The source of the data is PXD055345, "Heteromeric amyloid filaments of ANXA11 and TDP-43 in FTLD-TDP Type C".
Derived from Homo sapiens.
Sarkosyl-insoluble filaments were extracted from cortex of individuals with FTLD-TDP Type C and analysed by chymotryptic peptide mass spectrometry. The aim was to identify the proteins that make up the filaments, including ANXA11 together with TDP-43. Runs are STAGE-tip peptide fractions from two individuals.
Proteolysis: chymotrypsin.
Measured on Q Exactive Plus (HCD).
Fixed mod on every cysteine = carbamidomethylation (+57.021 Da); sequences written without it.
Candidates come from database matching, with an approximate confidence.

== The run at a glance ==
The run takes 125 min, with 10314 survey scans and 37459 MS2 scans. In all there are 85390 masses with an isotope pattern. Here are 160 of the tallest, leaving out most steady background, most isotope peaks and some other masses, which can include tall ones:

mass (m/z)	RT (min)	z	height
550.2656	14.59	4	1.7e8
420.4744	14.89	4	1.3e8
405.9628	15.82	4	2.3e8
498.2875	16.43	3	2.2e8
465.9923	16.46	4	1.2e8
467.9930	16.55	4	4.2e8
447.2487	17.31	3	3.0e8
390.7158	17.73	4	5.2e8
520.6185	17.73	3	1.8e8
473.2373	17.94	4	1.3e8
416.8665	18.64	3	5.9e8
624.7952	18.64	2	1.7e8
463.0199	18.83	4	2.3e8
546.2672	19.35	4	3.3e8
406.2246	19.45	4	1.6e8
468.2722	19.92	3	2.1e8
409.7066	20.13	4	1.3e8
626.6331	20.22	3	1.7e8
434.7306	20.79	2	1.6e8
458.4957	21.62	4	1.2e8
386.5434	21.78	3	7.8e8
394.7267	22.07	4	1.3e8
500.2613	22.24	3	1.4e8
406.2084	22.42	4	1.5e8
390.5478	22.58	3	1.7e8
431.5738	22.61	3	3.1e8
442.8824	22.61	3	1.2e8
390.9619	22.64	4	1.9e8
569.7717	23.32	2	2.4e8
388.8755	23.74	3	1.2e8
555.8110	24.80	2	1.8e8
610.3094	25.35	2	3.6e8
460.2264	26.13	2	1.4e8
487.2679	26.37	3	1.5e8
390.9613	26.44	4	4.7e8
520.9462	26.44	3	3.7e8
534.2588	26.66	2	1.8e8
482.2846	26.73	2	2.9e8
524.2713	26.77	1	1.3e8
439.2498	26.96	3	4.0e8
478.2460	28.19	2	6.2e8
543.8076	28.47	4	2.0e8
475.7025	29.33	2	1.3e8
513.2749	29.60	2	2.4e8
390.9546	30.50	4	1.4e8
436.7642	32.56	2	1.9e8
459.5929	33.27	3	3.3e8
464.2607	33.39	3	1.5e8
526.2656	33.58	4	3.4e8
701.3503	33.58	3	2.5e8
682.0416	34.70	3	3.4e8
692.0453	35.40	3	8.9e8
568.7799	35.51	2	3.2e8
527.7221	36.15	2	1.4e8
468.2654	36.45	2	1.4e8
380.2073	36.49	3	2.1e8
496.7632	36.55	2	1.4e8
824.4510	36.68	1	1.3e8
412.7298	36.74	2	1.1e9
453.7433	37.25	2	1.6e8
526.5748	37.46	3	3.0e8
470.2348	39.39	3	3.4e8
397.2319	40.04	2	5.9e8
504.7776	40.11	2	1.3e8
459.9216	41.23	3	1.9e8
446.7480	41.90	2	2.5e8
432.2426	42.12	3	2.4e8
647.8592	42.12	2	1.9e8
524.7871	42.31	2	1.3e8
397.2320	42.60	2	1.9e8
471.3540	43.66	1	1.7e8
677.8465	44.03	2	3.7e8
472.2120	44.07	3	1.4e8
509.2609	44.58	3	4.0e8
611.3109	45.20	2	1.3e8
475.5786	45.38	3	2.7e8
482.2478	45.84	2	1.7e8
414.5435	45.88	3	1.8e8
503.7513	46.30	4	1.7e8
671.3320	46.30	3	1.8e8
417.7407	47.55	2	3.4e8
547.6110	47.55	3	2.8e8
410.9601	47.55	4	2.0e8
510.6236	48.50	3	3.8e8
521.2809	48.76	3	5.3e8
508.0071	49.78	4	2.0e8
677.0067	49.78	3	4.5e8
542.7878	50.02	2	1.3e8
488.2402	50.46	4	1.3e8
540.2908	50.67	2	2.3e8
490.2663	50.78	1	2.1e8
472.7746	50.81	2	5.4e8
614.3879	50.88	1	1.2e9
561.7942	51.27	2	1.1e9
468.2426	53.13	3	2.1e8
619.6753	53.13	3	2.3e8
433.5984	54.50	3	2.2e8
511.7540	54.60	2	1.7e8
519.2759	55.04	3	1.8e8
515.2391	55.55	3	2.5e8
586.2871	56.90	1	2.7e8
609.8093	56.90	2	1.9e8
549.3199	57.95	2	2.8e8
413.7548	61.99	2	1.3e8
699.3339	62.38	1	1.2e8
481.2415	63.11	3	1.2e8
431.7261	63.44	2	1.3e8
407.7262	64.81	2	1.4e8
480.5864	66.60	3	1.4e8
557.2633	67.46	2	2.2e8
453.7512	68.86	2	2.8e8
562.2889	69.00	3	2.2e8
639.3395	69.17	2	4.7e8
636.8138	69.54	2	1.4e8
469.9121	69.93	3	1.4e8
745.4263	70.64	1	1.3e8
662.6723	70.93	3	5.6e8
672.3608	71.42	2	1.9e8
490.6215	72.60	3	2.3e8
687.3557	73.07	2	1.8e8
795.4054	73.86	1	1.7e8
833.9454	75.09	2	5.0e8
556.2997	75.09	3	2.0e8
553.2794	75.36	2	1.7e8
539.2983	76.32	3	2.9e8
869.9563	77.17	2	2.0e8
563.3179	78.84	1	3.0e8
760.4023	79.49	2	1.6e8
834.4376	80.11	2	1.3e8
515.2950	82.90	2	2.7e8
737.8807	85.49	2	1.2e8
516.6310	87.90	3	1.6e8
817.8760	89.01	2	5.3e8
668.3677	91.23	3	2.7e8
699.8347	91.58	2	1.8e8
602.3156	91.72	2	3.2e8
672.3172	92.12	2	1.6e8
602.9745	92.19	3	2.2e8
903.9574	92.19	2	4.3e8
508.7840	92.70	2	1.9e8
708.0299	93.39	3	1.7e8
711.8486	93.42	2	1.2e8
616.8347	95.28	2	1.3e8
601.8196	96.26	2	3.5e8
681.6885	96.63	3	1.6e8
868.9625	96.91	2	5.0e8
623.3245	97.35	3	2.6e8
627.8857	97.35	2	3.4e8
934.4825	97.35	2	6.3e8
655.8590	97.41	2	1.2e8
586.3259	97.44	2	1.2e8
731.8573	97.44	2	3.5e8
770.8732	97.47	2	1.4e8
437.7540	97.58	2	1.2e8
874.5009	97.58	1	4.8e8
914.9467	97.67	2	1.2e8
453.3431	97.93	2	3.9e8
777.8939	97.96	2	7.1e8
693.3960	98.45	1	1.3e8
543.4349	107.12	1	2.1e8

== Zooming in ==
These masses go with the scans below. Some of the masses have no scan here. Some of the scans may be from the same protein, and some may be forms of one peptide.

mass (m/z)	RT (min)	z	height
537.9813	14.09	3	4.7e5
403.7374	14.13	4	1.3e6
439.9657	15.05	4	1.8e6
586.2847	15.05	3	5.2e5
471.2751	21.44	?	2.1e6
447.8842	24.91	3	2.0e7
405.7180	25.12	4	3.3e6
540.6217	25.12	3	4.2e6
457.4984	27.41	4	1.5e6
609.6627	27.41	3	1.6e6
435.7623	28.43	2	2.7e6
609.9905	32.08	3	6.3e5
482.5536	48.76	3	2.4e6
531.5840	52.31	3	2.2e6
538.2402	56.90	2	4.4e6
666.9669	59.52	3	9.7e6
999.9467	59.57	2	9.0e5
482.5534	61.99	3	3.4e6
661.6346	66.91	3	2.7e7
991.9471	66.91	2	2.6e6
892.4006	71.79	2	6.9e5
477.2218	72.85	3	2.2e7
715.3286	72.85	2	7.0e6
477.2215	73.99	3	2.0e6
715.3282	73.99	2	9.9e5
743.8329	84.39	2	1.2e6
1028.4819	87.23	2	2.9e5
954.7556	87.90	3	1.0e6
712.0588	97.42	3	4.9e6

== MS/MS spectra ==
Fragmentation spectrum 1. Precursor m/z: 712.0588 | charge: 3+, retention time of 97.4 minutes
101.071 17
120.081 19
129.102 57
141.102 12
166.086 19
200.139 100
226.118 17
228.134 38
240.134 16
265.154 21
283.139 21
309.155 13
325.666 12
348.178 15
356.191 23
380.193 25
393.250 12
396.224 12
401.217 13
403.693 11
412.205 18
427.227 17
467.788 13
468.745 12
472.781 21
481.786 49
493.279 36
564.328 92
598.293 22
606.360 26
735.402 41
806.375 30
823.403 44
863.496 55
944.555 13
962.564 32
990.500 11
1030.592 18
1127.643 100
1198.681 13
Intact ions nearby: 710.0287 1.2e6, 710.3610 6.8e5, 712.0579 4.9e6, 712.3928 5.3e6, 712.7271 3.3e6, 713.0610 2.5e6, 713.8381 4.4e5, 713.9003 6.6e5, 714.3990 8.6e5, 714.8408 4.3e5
Fragment assignments: [(166.086, "y(1)"), (265.154, "y(2)"), (393.250, "y(3)"), (1030.592, "y(9)"), (1127.643, "y(10)"), (564.328, "y(10)^2"), (1198.681, "y(11)"), (228.134, "b(2)"), (356.191, "b(3)"), (427.227, "b(4)"), (598.293, "b(6)"), (823.403, "b(8)"), (806.375, "b(8)-NH3"), (990.500, "b(10)-NH3"), (200.139, "a(2)"), (226.118, "internal-PQ"), (283.139, "internal-GPQ"), (309.155, "internal-PPN"), (380.193, "internal-APPN"), (396.224, "internal-GPQI"), (493.279, "internal-PPNAI"), (606.360, "internal-PPNAIL"), (101.071, "imm(Q)"), (120.081, "imm(F)")]
Sequence: NIQANGPQIAPPNAILEKVF [high, 99%]

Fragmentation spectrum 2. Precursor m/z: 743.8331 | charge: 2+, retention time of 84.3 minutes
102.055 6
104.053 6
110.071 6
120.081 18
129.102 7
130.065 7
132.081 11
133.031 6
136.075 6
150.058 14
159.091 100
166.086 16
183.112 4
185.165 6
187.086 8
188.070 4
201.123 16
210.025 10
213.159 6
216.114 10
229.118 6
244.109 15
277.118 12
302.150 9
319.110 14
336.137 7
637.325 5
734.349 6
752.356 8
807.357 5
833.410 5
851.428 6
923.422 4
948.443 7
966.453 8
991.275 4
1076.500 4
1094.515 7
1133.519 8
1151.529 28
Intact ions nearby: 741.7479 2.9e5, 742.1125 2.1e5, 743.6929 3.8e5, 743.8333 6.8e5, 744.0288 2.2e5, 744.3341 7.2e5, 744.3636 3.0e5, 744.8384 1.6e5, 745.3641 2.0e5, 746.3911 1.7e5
Fragment assignments: [(150.058, "y(1)"), (336.137, "y(2)"), (229.118, "b(2)"), (637.325, "b(6)"), (752.356, "b(7)"), (851.428, "b(8)"), (966.453, "b(9)"), (1094.515, "b(10)"), (1151.529, "b(11)"), (734.349, "b(7)-H2O"), (833.410, "b(8)-H2O"), (948.443, "b(9)-H2O"), (1076.500, "b(10)-H2O"), (1133.519, "b(11)-H2O"), (102.055, "a(1)"), (201.123, "a(2)"), (216.114, "internal-GW-CO"), (244.109, "internal-GW"), (104.053, "imm(M)"), (110.071, "imm(H)"), (159.091, "imm(W)")]
Sequence: EVTGLHDVDQGWM [high, 99%]

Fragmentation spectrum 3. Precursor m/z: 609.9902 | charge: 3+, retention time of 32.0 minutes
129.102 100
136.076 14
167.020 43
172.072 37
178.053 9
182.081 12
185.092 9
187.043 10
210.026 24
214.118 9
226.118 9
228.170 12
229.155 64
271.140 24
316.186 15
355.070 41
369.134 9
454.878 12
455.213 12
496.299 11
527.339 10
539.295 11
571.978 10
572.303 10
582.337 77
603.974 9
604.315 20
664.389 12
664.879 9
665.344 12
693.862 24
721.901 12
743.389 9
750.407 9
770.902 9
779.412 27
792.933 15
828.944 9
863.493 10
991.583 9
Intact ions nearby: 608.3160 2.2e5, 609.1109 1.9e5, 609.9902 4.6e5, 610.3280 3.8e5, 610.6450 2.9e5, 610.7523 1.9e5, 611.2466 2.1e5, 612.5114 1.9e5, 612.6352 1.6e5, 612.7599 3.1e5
Fragment assignments: [(229.155, "y(2)"), (316.186, "y(3)"), (664.389, "y(12)^2"), (721.901, "y(13)^2"), (779.412, "y(14)^2"), (828.944, "y(15)^2"), (571.978, "y(16)^3"), (172.072, "b(2)"), (271.140, "b(3)"), (770.902, "y(14)-NH3^2"), (604.315, "precursor-NH3^3")]
Sequence: NGVDN[Deamidated]NKNKGQLTKSPL [very low, 30%]; else NGVDNN[Deamidated]KNKGQLTKSPL [very low, 25%]; else NGVDNNKN[Deamidated]KGQLTKSPL [very low, 25%]; else NGVDNNKNKGQ[Deamidated]LTKSPL [very low, 5%]

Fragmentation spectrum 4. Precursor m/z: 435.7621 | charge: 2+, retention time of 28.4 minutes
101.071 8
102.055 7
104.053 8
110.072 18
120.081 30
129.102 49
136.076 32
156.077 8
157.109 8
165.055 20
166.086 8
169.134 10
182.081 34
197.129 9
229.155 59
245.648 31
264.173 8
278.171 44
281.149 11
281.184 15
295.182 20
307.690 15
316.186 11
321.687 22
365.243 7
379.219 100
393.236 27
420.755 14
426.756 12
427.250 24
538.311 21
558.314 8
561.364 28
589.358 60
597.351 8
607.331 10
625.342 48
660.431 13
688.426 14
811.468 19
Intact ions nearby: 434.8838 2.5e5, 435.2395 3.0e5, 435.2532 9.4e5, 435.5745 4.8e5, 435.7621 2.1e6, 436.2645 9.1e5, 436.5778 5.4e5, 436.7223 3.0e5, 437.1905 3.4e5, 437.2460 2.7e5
Fragment assignments: [(229.155, "y(2)"), (316.186, "y(3)"), (558.314, "y(5)"), (278.171, "b(4)^2"), (321.687, "b(5)^2"), (538.311, "b(4)-NH3"), (625.342, "b(5)-NH3"), (426.756, "precursor-H2O^2"), (427.250, "precursor-NH3^2"), (102.055, "imm(E)")]
Sequence: RRIESPL [low, 60%]

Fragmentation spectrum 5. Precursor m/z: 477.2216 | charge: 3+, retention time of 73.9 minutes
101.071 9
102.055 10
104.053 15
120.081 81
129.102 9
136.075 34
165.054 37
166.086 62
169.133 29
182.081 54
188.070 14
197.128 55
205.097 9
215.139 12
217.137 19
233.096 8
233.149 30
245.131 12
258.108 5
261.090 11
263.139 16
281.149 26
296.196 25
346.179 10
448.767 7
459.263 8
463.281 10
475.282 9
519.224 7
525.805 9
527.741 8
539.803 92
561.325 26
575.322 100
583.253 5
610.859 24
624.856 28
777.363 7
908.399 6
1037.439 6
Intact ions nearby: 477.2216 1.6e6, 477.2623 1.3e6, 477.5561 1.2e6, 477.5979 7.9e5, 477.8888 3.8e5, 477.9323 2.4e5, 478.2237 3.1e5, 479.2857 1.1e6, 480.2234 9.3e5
Fragment assignments: [(166.086, "y(1)"), (129.102, "b(2)^2"), (777.363, "b(6)"), (908.399, "b(7)"), (1037.439, "b(8)"), (519.224, "b(8)^2"), (583.253, "b(9)^2"), (101.071, "imm(Q)"), (102.055, "imm(E)"), (104.053, "imm(M)"), (120.081, "imm(F)")]
Sequence: KKMEMEMEQVF [fairly high, 95%]

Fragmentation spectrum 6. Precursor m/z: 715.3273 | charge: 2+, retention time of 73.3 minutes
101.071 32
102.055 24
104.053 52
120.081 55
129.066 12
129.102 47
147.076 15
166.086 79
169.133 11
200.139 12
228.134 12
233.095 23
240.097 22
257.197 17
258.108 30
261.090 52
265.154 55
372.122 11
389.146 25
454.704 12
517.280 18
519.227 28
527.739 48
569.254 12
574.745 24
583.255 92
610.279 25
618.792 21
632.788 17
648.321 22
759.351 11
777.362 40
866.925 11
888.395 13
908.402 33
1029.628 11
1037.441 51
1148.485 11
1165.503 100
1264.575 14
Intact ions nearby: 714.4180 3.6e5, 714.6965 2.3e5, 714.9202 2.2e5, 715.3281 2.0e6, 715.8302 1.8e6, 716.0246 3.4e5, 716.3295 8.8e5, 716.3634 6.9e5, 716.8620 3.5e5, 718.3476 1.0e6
Same neutral mass as scan 5, at another charge. Shared peaks include scan 5's b(6), b(7), b(8), b(8)^2, b(9)^2 and y(1).
Fragment assignments: [(166.086, "y(1)"), (265.154, "y(2)"), (257.197, "b(2)"), (517.280, "b(4)"), (648.321, "b(5)"), (777.362, "b(6)"), (908.402, "b(7)"), (454.704, "b(7)^2"), (1037.441, "b(8)"), (519.227, "b(8)^2"), (1165.503, "b(9)"), (583.255, "b(9)^2"), (1264.575, "b(10)"), (632.788, "b(10)^2"), (759.351, "b(6)-H2O"), (1148.485, "b(9)-NH3"), (574.745, "b(9)-NH3^2"), (200.139, "internal-QV-CO"), (228.134, "internal-QV"), (233.095, "internal-ME-CO"), (240.097, "internal-EQ-H2O"), (258.108, "internal-EQ"), (261.090, "internal-ME"), (389.146, "internal-MEQ"), (101.071, "imm(Q)"), (102.055, "imm(E)"), (104.053, "imm(M)"), (120.081, "imm(F)")]
Sequence: KKMEMEMEQVF [high, 99%]

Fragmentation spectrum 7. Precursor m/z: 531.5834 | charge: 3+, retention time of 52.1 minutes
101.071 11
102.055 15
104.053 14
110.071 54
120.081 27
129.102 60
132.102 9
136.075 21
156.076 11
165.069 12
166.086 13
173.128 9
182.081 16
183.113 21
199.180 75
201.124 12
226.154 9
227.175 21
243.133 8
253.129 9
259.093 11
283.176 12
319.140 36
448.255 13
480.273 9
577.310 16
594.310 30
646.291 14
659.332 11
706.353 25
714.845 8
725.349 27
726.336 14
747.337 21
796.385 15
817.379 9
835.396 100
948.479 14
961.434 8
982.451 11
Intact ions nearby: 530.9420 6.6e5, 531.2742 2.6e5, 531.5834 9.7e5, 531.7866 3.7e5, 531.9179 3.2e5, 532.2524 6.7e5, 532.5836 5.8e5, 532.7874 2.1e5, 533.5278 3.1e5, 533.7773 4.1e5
Fragment assignments: [(182.081, "y(1)"), (319.140, "y(2)"), (646.291, "y(5)"), (961.434, "y(8)"), (659.332, "y(11)^2"), (747.337, "b(6)"), (714.845, "y(12)-NH3^2"), (101.071, "imm(Q)"), (104.053, "imm(M)"), (110.071, "imm(H)"), (136.075, "imm(Y)")]
Sequence: M[Oxidation]QDLKDVTNNVHY [high, 99%]

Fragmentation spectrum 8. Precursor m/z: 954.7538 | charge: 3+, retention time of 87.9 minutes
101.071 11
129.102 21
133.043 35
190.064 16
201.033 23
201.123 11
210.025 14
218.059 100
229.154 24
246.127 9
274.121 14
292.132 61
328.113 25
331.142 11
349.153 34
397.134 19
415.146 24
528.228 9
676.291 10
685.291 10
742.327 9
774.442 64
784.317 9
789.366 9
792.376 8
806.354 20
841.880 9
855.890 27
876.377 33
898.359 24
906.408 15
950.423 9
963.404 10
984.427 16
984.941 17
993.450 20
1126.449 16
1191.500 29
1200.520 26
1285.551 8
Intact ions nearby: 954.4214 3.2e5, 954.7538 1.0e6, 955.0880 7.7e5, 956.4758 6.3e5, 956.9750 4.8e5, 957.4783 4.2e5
Fragment assignments: [(292.132, "y(2)"), (349.153, "y(3)"), (876.377, "y(8)"), (963.404, "y(9)"), (784.317, "b(8)"), (898.359, "b(9)"), (1126.449, "b(11)"), (685.291, "b(13)^2"), (806.354, "b(15)^2"), (855.890, "b(16)^2"), (906.408, "b(17)^2"), (993.450, "b(19)^2"), (1200.520, "b(23)^2"), (1285.551, "b(25)^2"), (274.121, "y(2)-H2O"), (331.142, "y(3)-H2O"), (676.291, "b(13)-H2O^2"), (984.427, "b(19)-H2O^2"), (984.941, "b(19)-NH3^2"), (1191.500, "b(23)-H2O^2"), (190.064, "internal-GC-CO"), (201.123, "internal-VT"), (218.059, "internal-GC"), (328.113, "internal-PDD"), (415.146, "internal-SPDD"), (528.228, "internal-PDDSI"), (133.043, "imm(C(cam))")]
Sequence: GSATTDNHNPMKDIEVTSSPDDSIGCL as its M+1 isotope [fairly high, 90%]

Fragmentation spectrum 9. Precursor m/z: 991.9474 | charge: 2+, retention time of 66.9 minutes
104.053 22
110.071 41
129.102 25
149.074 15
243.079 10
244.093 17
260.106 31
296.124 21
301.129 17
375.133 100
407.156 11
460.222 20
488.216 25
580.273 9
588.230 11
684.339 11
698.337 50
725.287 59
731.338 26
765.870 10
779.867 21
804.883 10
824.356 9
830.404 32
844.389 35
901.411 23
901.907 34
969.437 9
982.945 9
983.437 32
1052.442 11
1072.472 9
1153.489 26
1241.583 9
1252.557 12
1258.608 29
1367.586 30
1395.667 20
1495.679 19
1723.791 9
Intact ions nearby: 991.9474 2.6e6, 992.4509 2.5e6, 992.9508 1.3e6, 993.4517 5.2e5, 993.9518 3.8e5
Fragment assignments: [(296.124, "y(2)"), (588.230, "y(4)"), (725.287, "y(5)"), (824.356, "y(6)"), (1052.442, "y(8)"), (1153.489, "y(9)"), (1252.557, "y(10)"), (1367.586, "y(11)"), (1495.679, "y(12)"), (804.883, "y(13)^2"), (1723.791, "y(14)"), (260.106, "b(2)"), (375.133, "b(3)"), (488.216, "b(4)"), (731.338, "b(6)"), (830.404, "b(7)"), (580.273, "b(10)^2"), (1258.608, "b(11)"), (1395.667, "b(12)"), (698.337, "b(12)^2"), (779.867, "b(13)^2"), (844.389, "b(14)^2"), (901.411, "b(15)^2"), (407.156, "y(3)-H2O"), (243.079, "b(2)-NH3"), (1241.583, "b(11)-NH3"), (460.222, "a(4)"), (982.945, "precursor-H2O^2"), (983.437, "precursor-NH3^2"), (244.093, "internal-QD"), (301.129, "internal-HY"), (104.053, "imm(M)"), (110.071, "imm(H)"), (901.907, "b(15)^2 iso1")]
Sequence: MQDLKDVTNNVHYENY [high, 99%]

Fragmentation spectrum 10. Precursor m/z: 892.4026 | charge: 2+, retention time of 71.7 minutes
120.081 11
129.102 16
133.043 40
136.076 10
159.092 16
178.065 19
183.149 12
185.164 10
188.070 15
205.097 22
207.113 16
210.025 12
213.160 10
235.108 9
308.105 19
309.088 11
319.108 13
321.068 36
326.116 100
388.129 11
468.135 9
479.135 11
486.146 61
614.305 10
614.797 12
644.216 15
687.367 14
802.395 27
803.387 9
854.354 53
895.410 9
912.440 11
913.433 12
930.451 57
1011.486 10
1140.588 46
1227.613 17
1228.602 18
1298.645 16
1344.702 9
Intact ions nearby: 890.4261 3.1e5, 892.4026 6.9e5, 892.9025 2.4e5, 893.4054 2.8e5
Fragment assignments: [(326.116, "y(2)"), (486.146, "y(3)"), (644.216, "y(5)"), (854.354, "y(7)"), (687.367, "b(6)"), (802.395, "b(7)"), (930.451, "b(8)"), (1140.588, "b(10)"), (1227.613, "b(11)"), (614.305, "b(11)^2"), (1298.645, "b(12)"), (308.105, "y(2)-H2O"), (468.135, "y(3)-H2O"), (912.440, "b(8)-H2O"), (913.433, "b(8)-NH3"), (319.108, "internal-SAC"), (321.068, "internal-CC"), (479.135, "internal-SACC"), (120.081, "imm(F)"), (133.043, "imm(C(cam))")]
Sequence: KTSEQLDQPISACCF [high, 99%]

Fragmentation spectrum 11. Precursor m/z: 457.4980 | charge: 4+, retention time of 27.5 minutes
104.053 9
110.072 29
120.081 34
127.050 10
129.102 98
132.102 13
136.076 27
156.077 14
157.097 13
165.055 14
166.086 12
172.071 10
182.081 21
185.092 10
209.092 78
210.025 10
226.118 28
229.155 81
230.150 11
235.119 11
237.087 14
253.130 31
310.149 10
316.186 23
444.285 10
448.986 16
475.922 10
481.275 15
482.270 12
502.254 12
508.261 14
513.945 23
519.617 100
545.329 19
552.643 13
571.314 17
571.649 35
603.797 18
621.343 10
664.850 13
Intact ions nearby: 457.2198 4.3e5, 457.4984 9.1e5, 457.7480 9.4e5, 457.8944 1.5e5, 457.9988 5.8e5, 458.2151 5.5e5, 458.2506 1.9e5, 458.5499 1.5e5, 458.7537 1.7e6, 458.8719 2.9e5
Fragment assignments: [(132.102, "y(1)"), (229.155, "y(2)"), (316.186, "y(3)"), (444.285, "y(4)"), (545.329, "y(5)"), (481.275, "y(13)^3"), (519.617, "y(14)^3"), (552.643, "y(15)^3"), (571.649, "y(16)^3"), (172.071, "b(2)"), (253.130, "b(3)-H2O")]
Sequence: NGVDNNKNKGQLTKSPL [high, 99%]

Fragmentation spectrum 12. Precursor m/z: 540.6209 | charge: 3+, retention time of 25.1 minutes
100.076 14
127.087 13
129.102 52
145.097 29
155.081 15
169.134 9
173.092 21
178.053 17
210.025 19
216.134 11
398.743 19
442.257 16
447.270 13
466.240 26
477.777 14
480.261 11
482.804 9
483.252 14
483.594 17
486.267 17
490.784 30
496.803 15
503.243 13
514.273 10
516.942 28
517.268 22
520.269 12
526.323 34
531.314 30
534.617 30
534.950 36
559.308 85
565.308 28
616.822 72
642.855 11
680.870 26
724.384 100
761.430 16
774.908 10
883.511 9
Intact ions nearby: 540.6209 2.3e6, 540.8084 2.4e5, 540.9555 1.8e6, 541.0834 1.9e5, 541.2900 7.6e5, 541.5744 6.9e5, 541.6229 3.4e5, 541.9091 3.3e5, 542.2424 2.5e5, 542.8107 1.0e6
Fragment assignments: [(466.240, "y(4)"), (565.308, "y(5)"), (761.430, "y(7)"), (559.308, "y(10)^2"), (616.822, "y(11)^2"), (680.870, "y(12)^2"), (724.384, "y(13)^2"), (774.908, "y(14)^2"), (516.942, "y(14)^3"), (173.092, "b(2)"), (503.243, "b(5)"), (155.081, "b(2)-H2O"), (145.097, "a(2)"), (534.617, "precursor-H2O^3"), (534.950, "precursor-NH3^3"), (216.134, "internal-SK")]
Sequence: ATSKDAREPVVGARY [high, 99%]

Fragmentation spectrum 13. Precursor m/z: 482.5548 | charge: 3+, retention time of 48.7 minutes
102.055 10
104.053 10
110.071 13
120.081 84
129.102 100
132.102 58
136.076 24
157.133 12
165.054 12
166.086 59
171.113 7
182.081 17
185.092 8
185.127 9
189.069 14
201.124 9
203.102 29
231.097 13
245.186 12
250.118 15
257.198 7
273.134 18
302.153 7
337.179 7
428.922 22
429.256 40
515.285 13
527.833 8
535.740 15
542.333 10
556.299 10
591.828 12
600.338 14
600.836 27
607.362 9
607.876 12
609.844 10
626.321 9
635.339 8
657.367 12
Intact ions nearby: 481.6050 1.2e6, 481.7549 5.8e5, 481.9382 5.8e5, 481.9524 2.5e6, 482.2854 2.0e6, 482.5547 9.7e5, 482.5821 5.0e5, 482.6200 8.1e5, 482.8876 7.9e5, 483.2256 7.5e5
Fragment assignments: nothing assigned
Sequence: no peptide assigned

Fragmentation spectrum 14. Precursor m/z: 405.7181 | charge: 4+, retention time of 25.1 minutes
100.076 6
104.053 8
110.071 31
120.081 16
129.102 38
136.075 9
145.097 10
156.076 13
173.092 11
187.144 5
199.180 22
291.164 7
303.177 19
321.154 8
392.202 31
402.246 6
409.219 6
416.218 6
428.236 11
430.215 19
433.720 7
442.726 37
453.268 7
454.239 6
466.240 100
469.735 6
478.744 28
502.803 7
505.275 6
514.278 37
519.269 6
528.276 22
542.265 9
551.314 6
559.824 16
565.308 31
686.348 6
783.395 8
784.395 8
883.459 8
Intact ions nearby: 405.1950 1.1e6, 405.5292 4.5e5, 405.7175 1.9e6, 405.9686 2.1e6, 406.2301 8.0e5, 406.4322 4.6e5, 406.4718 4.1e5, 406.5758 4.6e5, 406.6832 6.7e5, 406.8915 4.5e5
Same neutral mass as scan 12, at another charge and at about the same time. Recurring here: scan 12's b(2), y(4) and y(5).
Fragment assignments: [(409.219, "y(3)"), (466.240, "y(4)"), (565.308, "y(5)"), (173.092, "b(2)"), (430.215, "b(8)^2"), (478.744, "b(9)^2"), (528.276, "b(10)^2"), (321.154, "y(2)-NH3"), (469.735, "b(9)-H2O^2"), (519.269, "b(10)-H2O^2"), (145.097, "a(2)"), (454.239, "internal-AREP"), (136.075, "imm(Y)")]
Sequence: ATSKDAREPVVGARY [high, 99%]

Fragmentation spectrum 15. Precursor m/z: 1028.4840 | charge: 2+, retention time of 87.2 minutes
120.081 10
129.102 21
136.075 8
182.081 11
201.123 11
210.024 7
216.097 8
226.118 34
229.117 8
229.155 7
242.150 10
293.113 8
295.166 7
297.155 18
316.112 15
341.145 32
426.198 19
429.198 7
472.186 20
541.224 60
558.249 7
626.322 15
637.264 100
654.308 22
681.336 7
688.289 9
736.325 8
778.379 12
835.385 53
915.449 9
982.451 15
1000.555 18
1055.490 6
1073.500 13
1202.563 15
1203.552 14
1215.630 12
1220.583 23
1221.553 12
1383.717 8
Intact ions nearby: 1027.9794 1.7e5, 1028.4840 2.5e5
Fragment assignments: [(182.081, "y(1)"), (295.166, "y(2)"), (835.385, "y(7)"), (982.451, "y(8)"), (1220.583, "b(11)"), (1202.563, "b(11)-H2O"), (1203.552, "b(11)-NH3"), (297.155, "internal-PQA"), (316.112, "internal-AED"), (426.198, "internal-PQAE"), (429.198, "internal-AEDL"), (541.224, "internal-PQAED"), (654.308, "internal-PQAEDL"), (120.081, "imm(F)"), (136.075, "imm(Y)")]
Sequence: ADLKNTEEATFPQAEDLY as its M+1 isotope [low, 60%]

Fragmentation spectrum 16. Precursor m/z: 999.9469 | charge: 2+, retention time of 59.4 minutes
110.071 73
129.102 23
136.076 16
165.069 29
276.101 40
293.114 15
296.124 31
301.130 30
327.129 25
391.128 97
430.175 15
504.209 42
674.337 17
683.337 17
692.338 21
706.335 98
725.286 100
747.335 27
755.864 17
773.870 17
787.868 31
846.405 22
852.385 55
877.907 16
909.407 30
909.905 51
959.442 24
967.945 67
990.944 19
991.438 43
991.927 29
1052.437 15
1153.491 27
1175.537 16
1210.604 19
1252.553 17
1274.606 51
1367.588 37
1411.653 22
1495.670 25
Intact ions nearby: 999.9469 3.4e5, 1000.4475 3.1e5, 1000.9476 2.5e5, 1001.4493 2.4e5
Against scan 9, the neutral mass is about 16.00 Da heavier. The peaks in common include that scan's y(2), y(5), y(8), y(9), y(10), y(11) and y(12). Moved by the same mass: that scan's b(2) to 276.101, b(3) to 391.128, b(4) to 504.209, b(6) to 747.335, b(7) to 846.405.
Fragment assignments: [(296.124, "y(2)"), (725.286, "y(5)"), (1052.437, "y(8)"), (1153.491, "y(9)"), (1252.553, "y(10)"), (1367.588, "y(11)"), (1495.670, "y(12)"), (276.101, "b(2)"), (391.128, "b(3)"), (504.209, "b(4)"), (747.335, "b(6)"), (846.405, "b(7)"), (1175.537, "b(10)"), (1274.606, "b(11)"), (1411.653, "b(12)"), (706.335, "b(12)^2"), (787.868, "b(13)^2"), (852.385, "b(14)^2"), (909.407, "b(15)^2"), (327.129, "b(3)-CH4SO"), (683.337, "b(6)-CH4SO"), (1210.604, "b(11)-CH4SO"), (967.945, "precursor-CH4SO^2"), (990.944, "precursor-H2O^2"), (991.438, "precursor-NH3^2"), (293.114, "internal-YE"), (301.130, "internal-HY"), (430.175, "internal-HYE"), (110.071, "imm(H)"), (136.076, "imm(Y)"), (909.905, "b(15)^2 iso1")]
Sequence: M[Oxidation]QDLKDVTNNVHYENY [high, 99%]

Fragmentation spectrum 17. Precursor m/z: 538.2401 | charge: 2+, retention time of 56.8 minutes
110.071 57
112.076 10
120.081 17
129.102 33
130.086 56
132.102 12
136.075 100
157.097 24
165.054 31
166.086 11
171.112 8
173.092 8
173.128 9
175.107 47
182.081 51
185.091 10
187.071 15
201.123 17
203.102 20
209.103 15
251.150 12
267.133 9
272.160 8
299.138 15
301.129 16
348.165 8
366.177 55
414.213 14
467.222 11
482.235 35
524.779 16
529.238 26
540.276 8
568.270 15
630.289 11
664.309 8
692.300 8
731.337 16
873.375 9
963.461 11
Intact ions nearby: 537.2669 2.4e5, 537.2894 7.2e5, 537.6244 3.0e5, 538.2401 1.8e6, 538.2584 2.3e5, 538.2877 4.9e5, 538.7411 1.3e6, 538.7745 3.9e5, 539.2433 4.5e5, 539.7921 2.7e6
Fragment assignments: [(182.081, "y(1)"), (873.375, "y(6)"), (203.102, "b(2)"), (568.270, "b(5)"), (731.337, "b(6)"), (185.091, "b(2)-H2O"), (175.107, "a(2)"), (540.276, "a(5)"), (529.238, "precursor-H2O^2"), (251.150, "internal-LH"), (301.129, "internal-HY"), (366.177, "internal-DLH"), (414.213, "internal-LHY"), (467.222, "internal-TDLH"), (110.071, "imm(H)"), (136.075, "imm(Y)")]
Sequence: TTDLHYYY [high, 99%]

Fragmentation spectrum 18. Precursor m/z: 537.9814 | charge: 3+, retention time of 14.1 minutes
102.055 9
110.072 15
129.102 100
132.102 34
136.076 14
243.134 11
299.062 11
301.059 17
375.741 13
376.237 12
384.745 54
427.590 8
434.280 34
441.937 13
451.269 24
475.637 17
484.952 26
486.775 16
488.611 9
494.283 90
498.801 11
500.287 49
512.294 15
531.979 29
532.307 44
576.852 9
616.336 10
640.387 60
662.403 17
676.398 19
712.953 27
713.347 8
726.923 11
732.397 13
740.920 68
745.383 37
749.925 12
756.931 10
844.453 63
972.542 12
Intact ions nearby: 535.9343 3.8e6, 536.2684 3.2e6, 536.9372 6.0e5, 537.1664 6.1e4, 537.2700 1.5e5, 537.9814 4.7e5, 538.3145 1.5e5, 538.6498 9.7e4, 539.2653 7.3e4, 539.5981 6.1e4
Fragment assignments: [(132.102, "y(1)"), (616.336, "y(5)"), (745.383, "y(6)"), (844.453, "y(7)"), (972.542, "y(8)"), (486.775, "y(8)^2"), (756.931, "y(13)^2"), (512.294, "b(5)"), (640.387, "b(6)"), (384.745, "b(7)^2"), (434.280, "b(8)^2"), (498.801, "b(9)^2"), (576.852, "b(10)^2"), (676.398, "b(12)^2"), (740.920, "b(13)^2"), (243.134, "y(2)-H2O"), (494.283, "b(5)-H2O"), (375.741, "b(7)-H2O^2"), (129.102, "a(2)"), (531.979, "precursor-H2O^3"), (532.307, "precursor-NH3^3"), (102.055, "imm(E)")]
Sequence: VGRAQKKVERQAEL [high, 99%]

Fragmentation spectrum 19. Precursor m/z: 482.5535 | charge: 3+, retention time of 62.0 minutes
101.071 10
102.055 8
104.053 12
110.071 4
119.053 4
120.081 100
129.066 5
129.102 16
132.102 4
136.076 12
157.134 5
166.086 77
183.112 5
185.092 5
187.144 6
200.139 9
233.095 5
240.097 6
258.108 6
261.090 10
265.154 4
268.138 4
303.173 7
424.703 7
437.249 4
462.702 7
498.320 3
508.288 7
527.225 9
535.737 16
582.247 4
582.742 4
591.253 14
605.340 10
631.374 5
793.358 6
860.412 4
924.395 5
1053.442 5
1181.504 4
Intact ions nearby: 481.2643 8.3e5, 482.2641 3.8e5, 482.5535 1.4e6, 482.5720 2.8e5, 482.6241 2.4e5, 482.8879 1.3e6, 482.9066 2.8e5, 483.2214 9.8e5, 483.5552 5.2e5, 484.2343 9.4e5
Fragment assignments: [(166.086, "y(1)"), (265.154, "y(2)"), (129.102, "b(2)^2"), (793.358, "b(6)"), (924.395, "b(7)"), (462.702, "b(7)^2"), (1053.442, "b(8)"), (527.225, "b(8)^2"), (1181.504, "b(9)"), (591.253, "b(9)^2"), (582.247, "b(9)-H2O^2"), (582.742, "b(9)-NH3^2"), (233.095, "internal-EM-CO"), (240.097, "internal-EQ-H2O"), (258.108, "internal-EQ"), (261.090, "internal-EM"), (101.071, "imm(Q)"), (102.055, "imm(E)"), (104.053, "imm(M)"), (120.081, "imm(F)")]
Sequence: KKM[Oxidation]EMEMEQVF [low, 50%]; else KKMEM[Oxidation]EMEQVF [low, 50%]

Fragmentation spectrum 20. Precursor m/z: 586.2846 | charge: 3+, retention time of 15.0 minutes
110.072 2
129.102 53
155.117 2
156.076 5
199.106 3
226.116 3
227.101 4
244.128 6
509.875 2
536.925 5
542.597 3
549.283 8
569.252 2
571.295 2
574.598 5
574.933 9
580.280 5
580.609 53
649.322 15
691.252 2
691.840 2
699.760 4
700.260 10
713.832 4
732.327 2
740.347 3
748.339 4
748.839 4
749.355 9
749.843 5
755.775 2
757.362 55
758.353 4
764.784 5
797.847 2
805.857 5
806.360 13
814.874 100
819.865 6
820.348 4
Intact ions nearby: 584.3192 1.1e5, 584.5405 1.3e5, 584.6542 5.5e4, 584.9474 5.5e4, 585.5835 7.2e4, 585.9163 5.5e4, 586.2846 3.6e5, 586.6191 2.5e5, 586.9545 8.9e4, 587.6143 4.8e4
Fragment assignments: [(549.283, "y(8)^2"), (649.322, "y(10)^2"), (757.362, "y(12)^2"), (814.874, "y(13)^2"), (244.128, "b(2)"), (806.360, "y(13)-NH3^2"), (226.116, "b(2)-H2O"), (227.101, "b(2)-NH3"), (580.280, "precursor-H2O^3"), (580.609, "precursor-NH3^3"), (110.072, "imm(H)")]
Sequence: KDSEAELQRRHEQM [fairly high, 90%]

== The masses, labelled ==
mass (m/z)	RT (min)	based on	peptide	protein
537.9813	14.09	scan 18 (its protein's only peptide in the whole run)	VGRAQKKVERQAEL	PABPC4 (or a close relative) (rests on one peptide)
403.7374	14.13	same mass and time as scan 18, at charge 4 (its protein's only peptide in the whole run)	VGRAQKKVERQAEL	PABPC4 (or a close relative) (rests on one peptide)
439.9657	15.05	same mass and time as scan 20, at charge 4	KDSEAELQRRHEQM	SEPTIN7
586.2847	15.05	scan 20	KDSEAELQRRHEQM	SEPTIN7
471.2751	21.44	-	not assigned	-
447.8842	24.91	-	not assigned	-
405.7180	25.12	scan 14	ATSKDAREPVVGARY	CHID1
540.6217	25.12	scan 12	ATSKDAREPVVGARY	CHID1
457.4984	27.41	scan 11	NGVDNNKNKGQLTKSPL	SEPTIN7
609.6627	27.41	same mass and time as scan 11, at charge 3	NGVDNNKNKGQLTKSPL	SEPTIN7
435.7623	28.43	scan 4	RRIESPL (uncertain)	RAE1, if the peptide is right
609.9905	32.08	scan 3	NGVDN[Deamidated]NKNKGQLTKSPL (site uncertain)	SEPTIN7
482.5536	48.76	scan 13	not assigned	-
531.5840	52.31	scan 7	M[Oxidation]QDLKDVTNNVHY	SEPTIN7
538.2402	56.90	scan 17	TTDLHYYY	CERS6
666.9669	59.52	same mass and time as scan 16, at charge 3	M[Oxidation]QDLKDVTNNVHYENY	SEPTIN7
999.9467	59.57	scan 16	M[Oxidation]QDLKDVTNNVHYENY	SEPTIN7
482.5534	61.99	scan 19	KKM[Oxidation]EMEMEQVF (site uncertain)	SEPTIN7
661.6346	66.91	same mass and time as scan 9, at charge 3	MQDLKDVTNNVHYENY	SEPTIN7
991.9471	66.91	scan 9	MQDLKDVTNNVHYENY	SEPTIN7
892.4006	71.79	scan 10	KTSEQLDQPISACCF	RAE1
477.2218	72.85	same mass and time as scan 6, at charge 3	KKMEMEMEQVF	SEPTIN7
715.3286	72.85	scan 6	KKMEMEMEQVF	SEPTIN7
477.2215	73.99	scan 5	KKMEMEMEQVF	SEPTIN7
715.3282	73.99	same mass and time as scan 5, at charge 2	KKMEMEMEQVF	SEPTIN7
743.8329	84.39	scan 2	EVTGLHDVDQGWM	CHID1
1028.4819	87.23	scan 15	ADLKNTEEATFPQAEDLY as its M+1 isotope (uncertain)	CERS6, if the peptide is right
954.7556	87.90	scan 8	GSATTDNHNPMKDIEVTSSPDDSIGCL as its M+1 isotope	RAE1
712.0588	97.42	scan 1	NIQANGPQIAPPNAILEKVF	CERS6

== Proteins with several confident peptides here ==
- Scans 1 and 17: 2 peptides of Ceramide synthase 6 (CERS6, Q6ZMG9). These scans cover residues 68-87 and 175-182 of its 384 residues. Scan 15 may belong here too.
- Scans 2, 12 and 14: 2 peptides of Chitinase domain-containing protein 1 (CHID1, Q9BWS9). These scans cover residues 122-134 and 307-321 of its 393 residues.
- Scans 3, 5, 6, 7, 9, 11, 16, 19 and 20: 5 peptides of Septin-7 (SEPTIN7, Q16181). These scans cover residues 294-309, 320-336, 351-361 and 373-386 of its 437 residues.
- Scans 8 and 10: 2 peptides of mRNA export factor RAE1 (RAE1, P78406). These scans cover residues 19-45 and 309-323 of its 368 residues. Scan 4 may belong here too.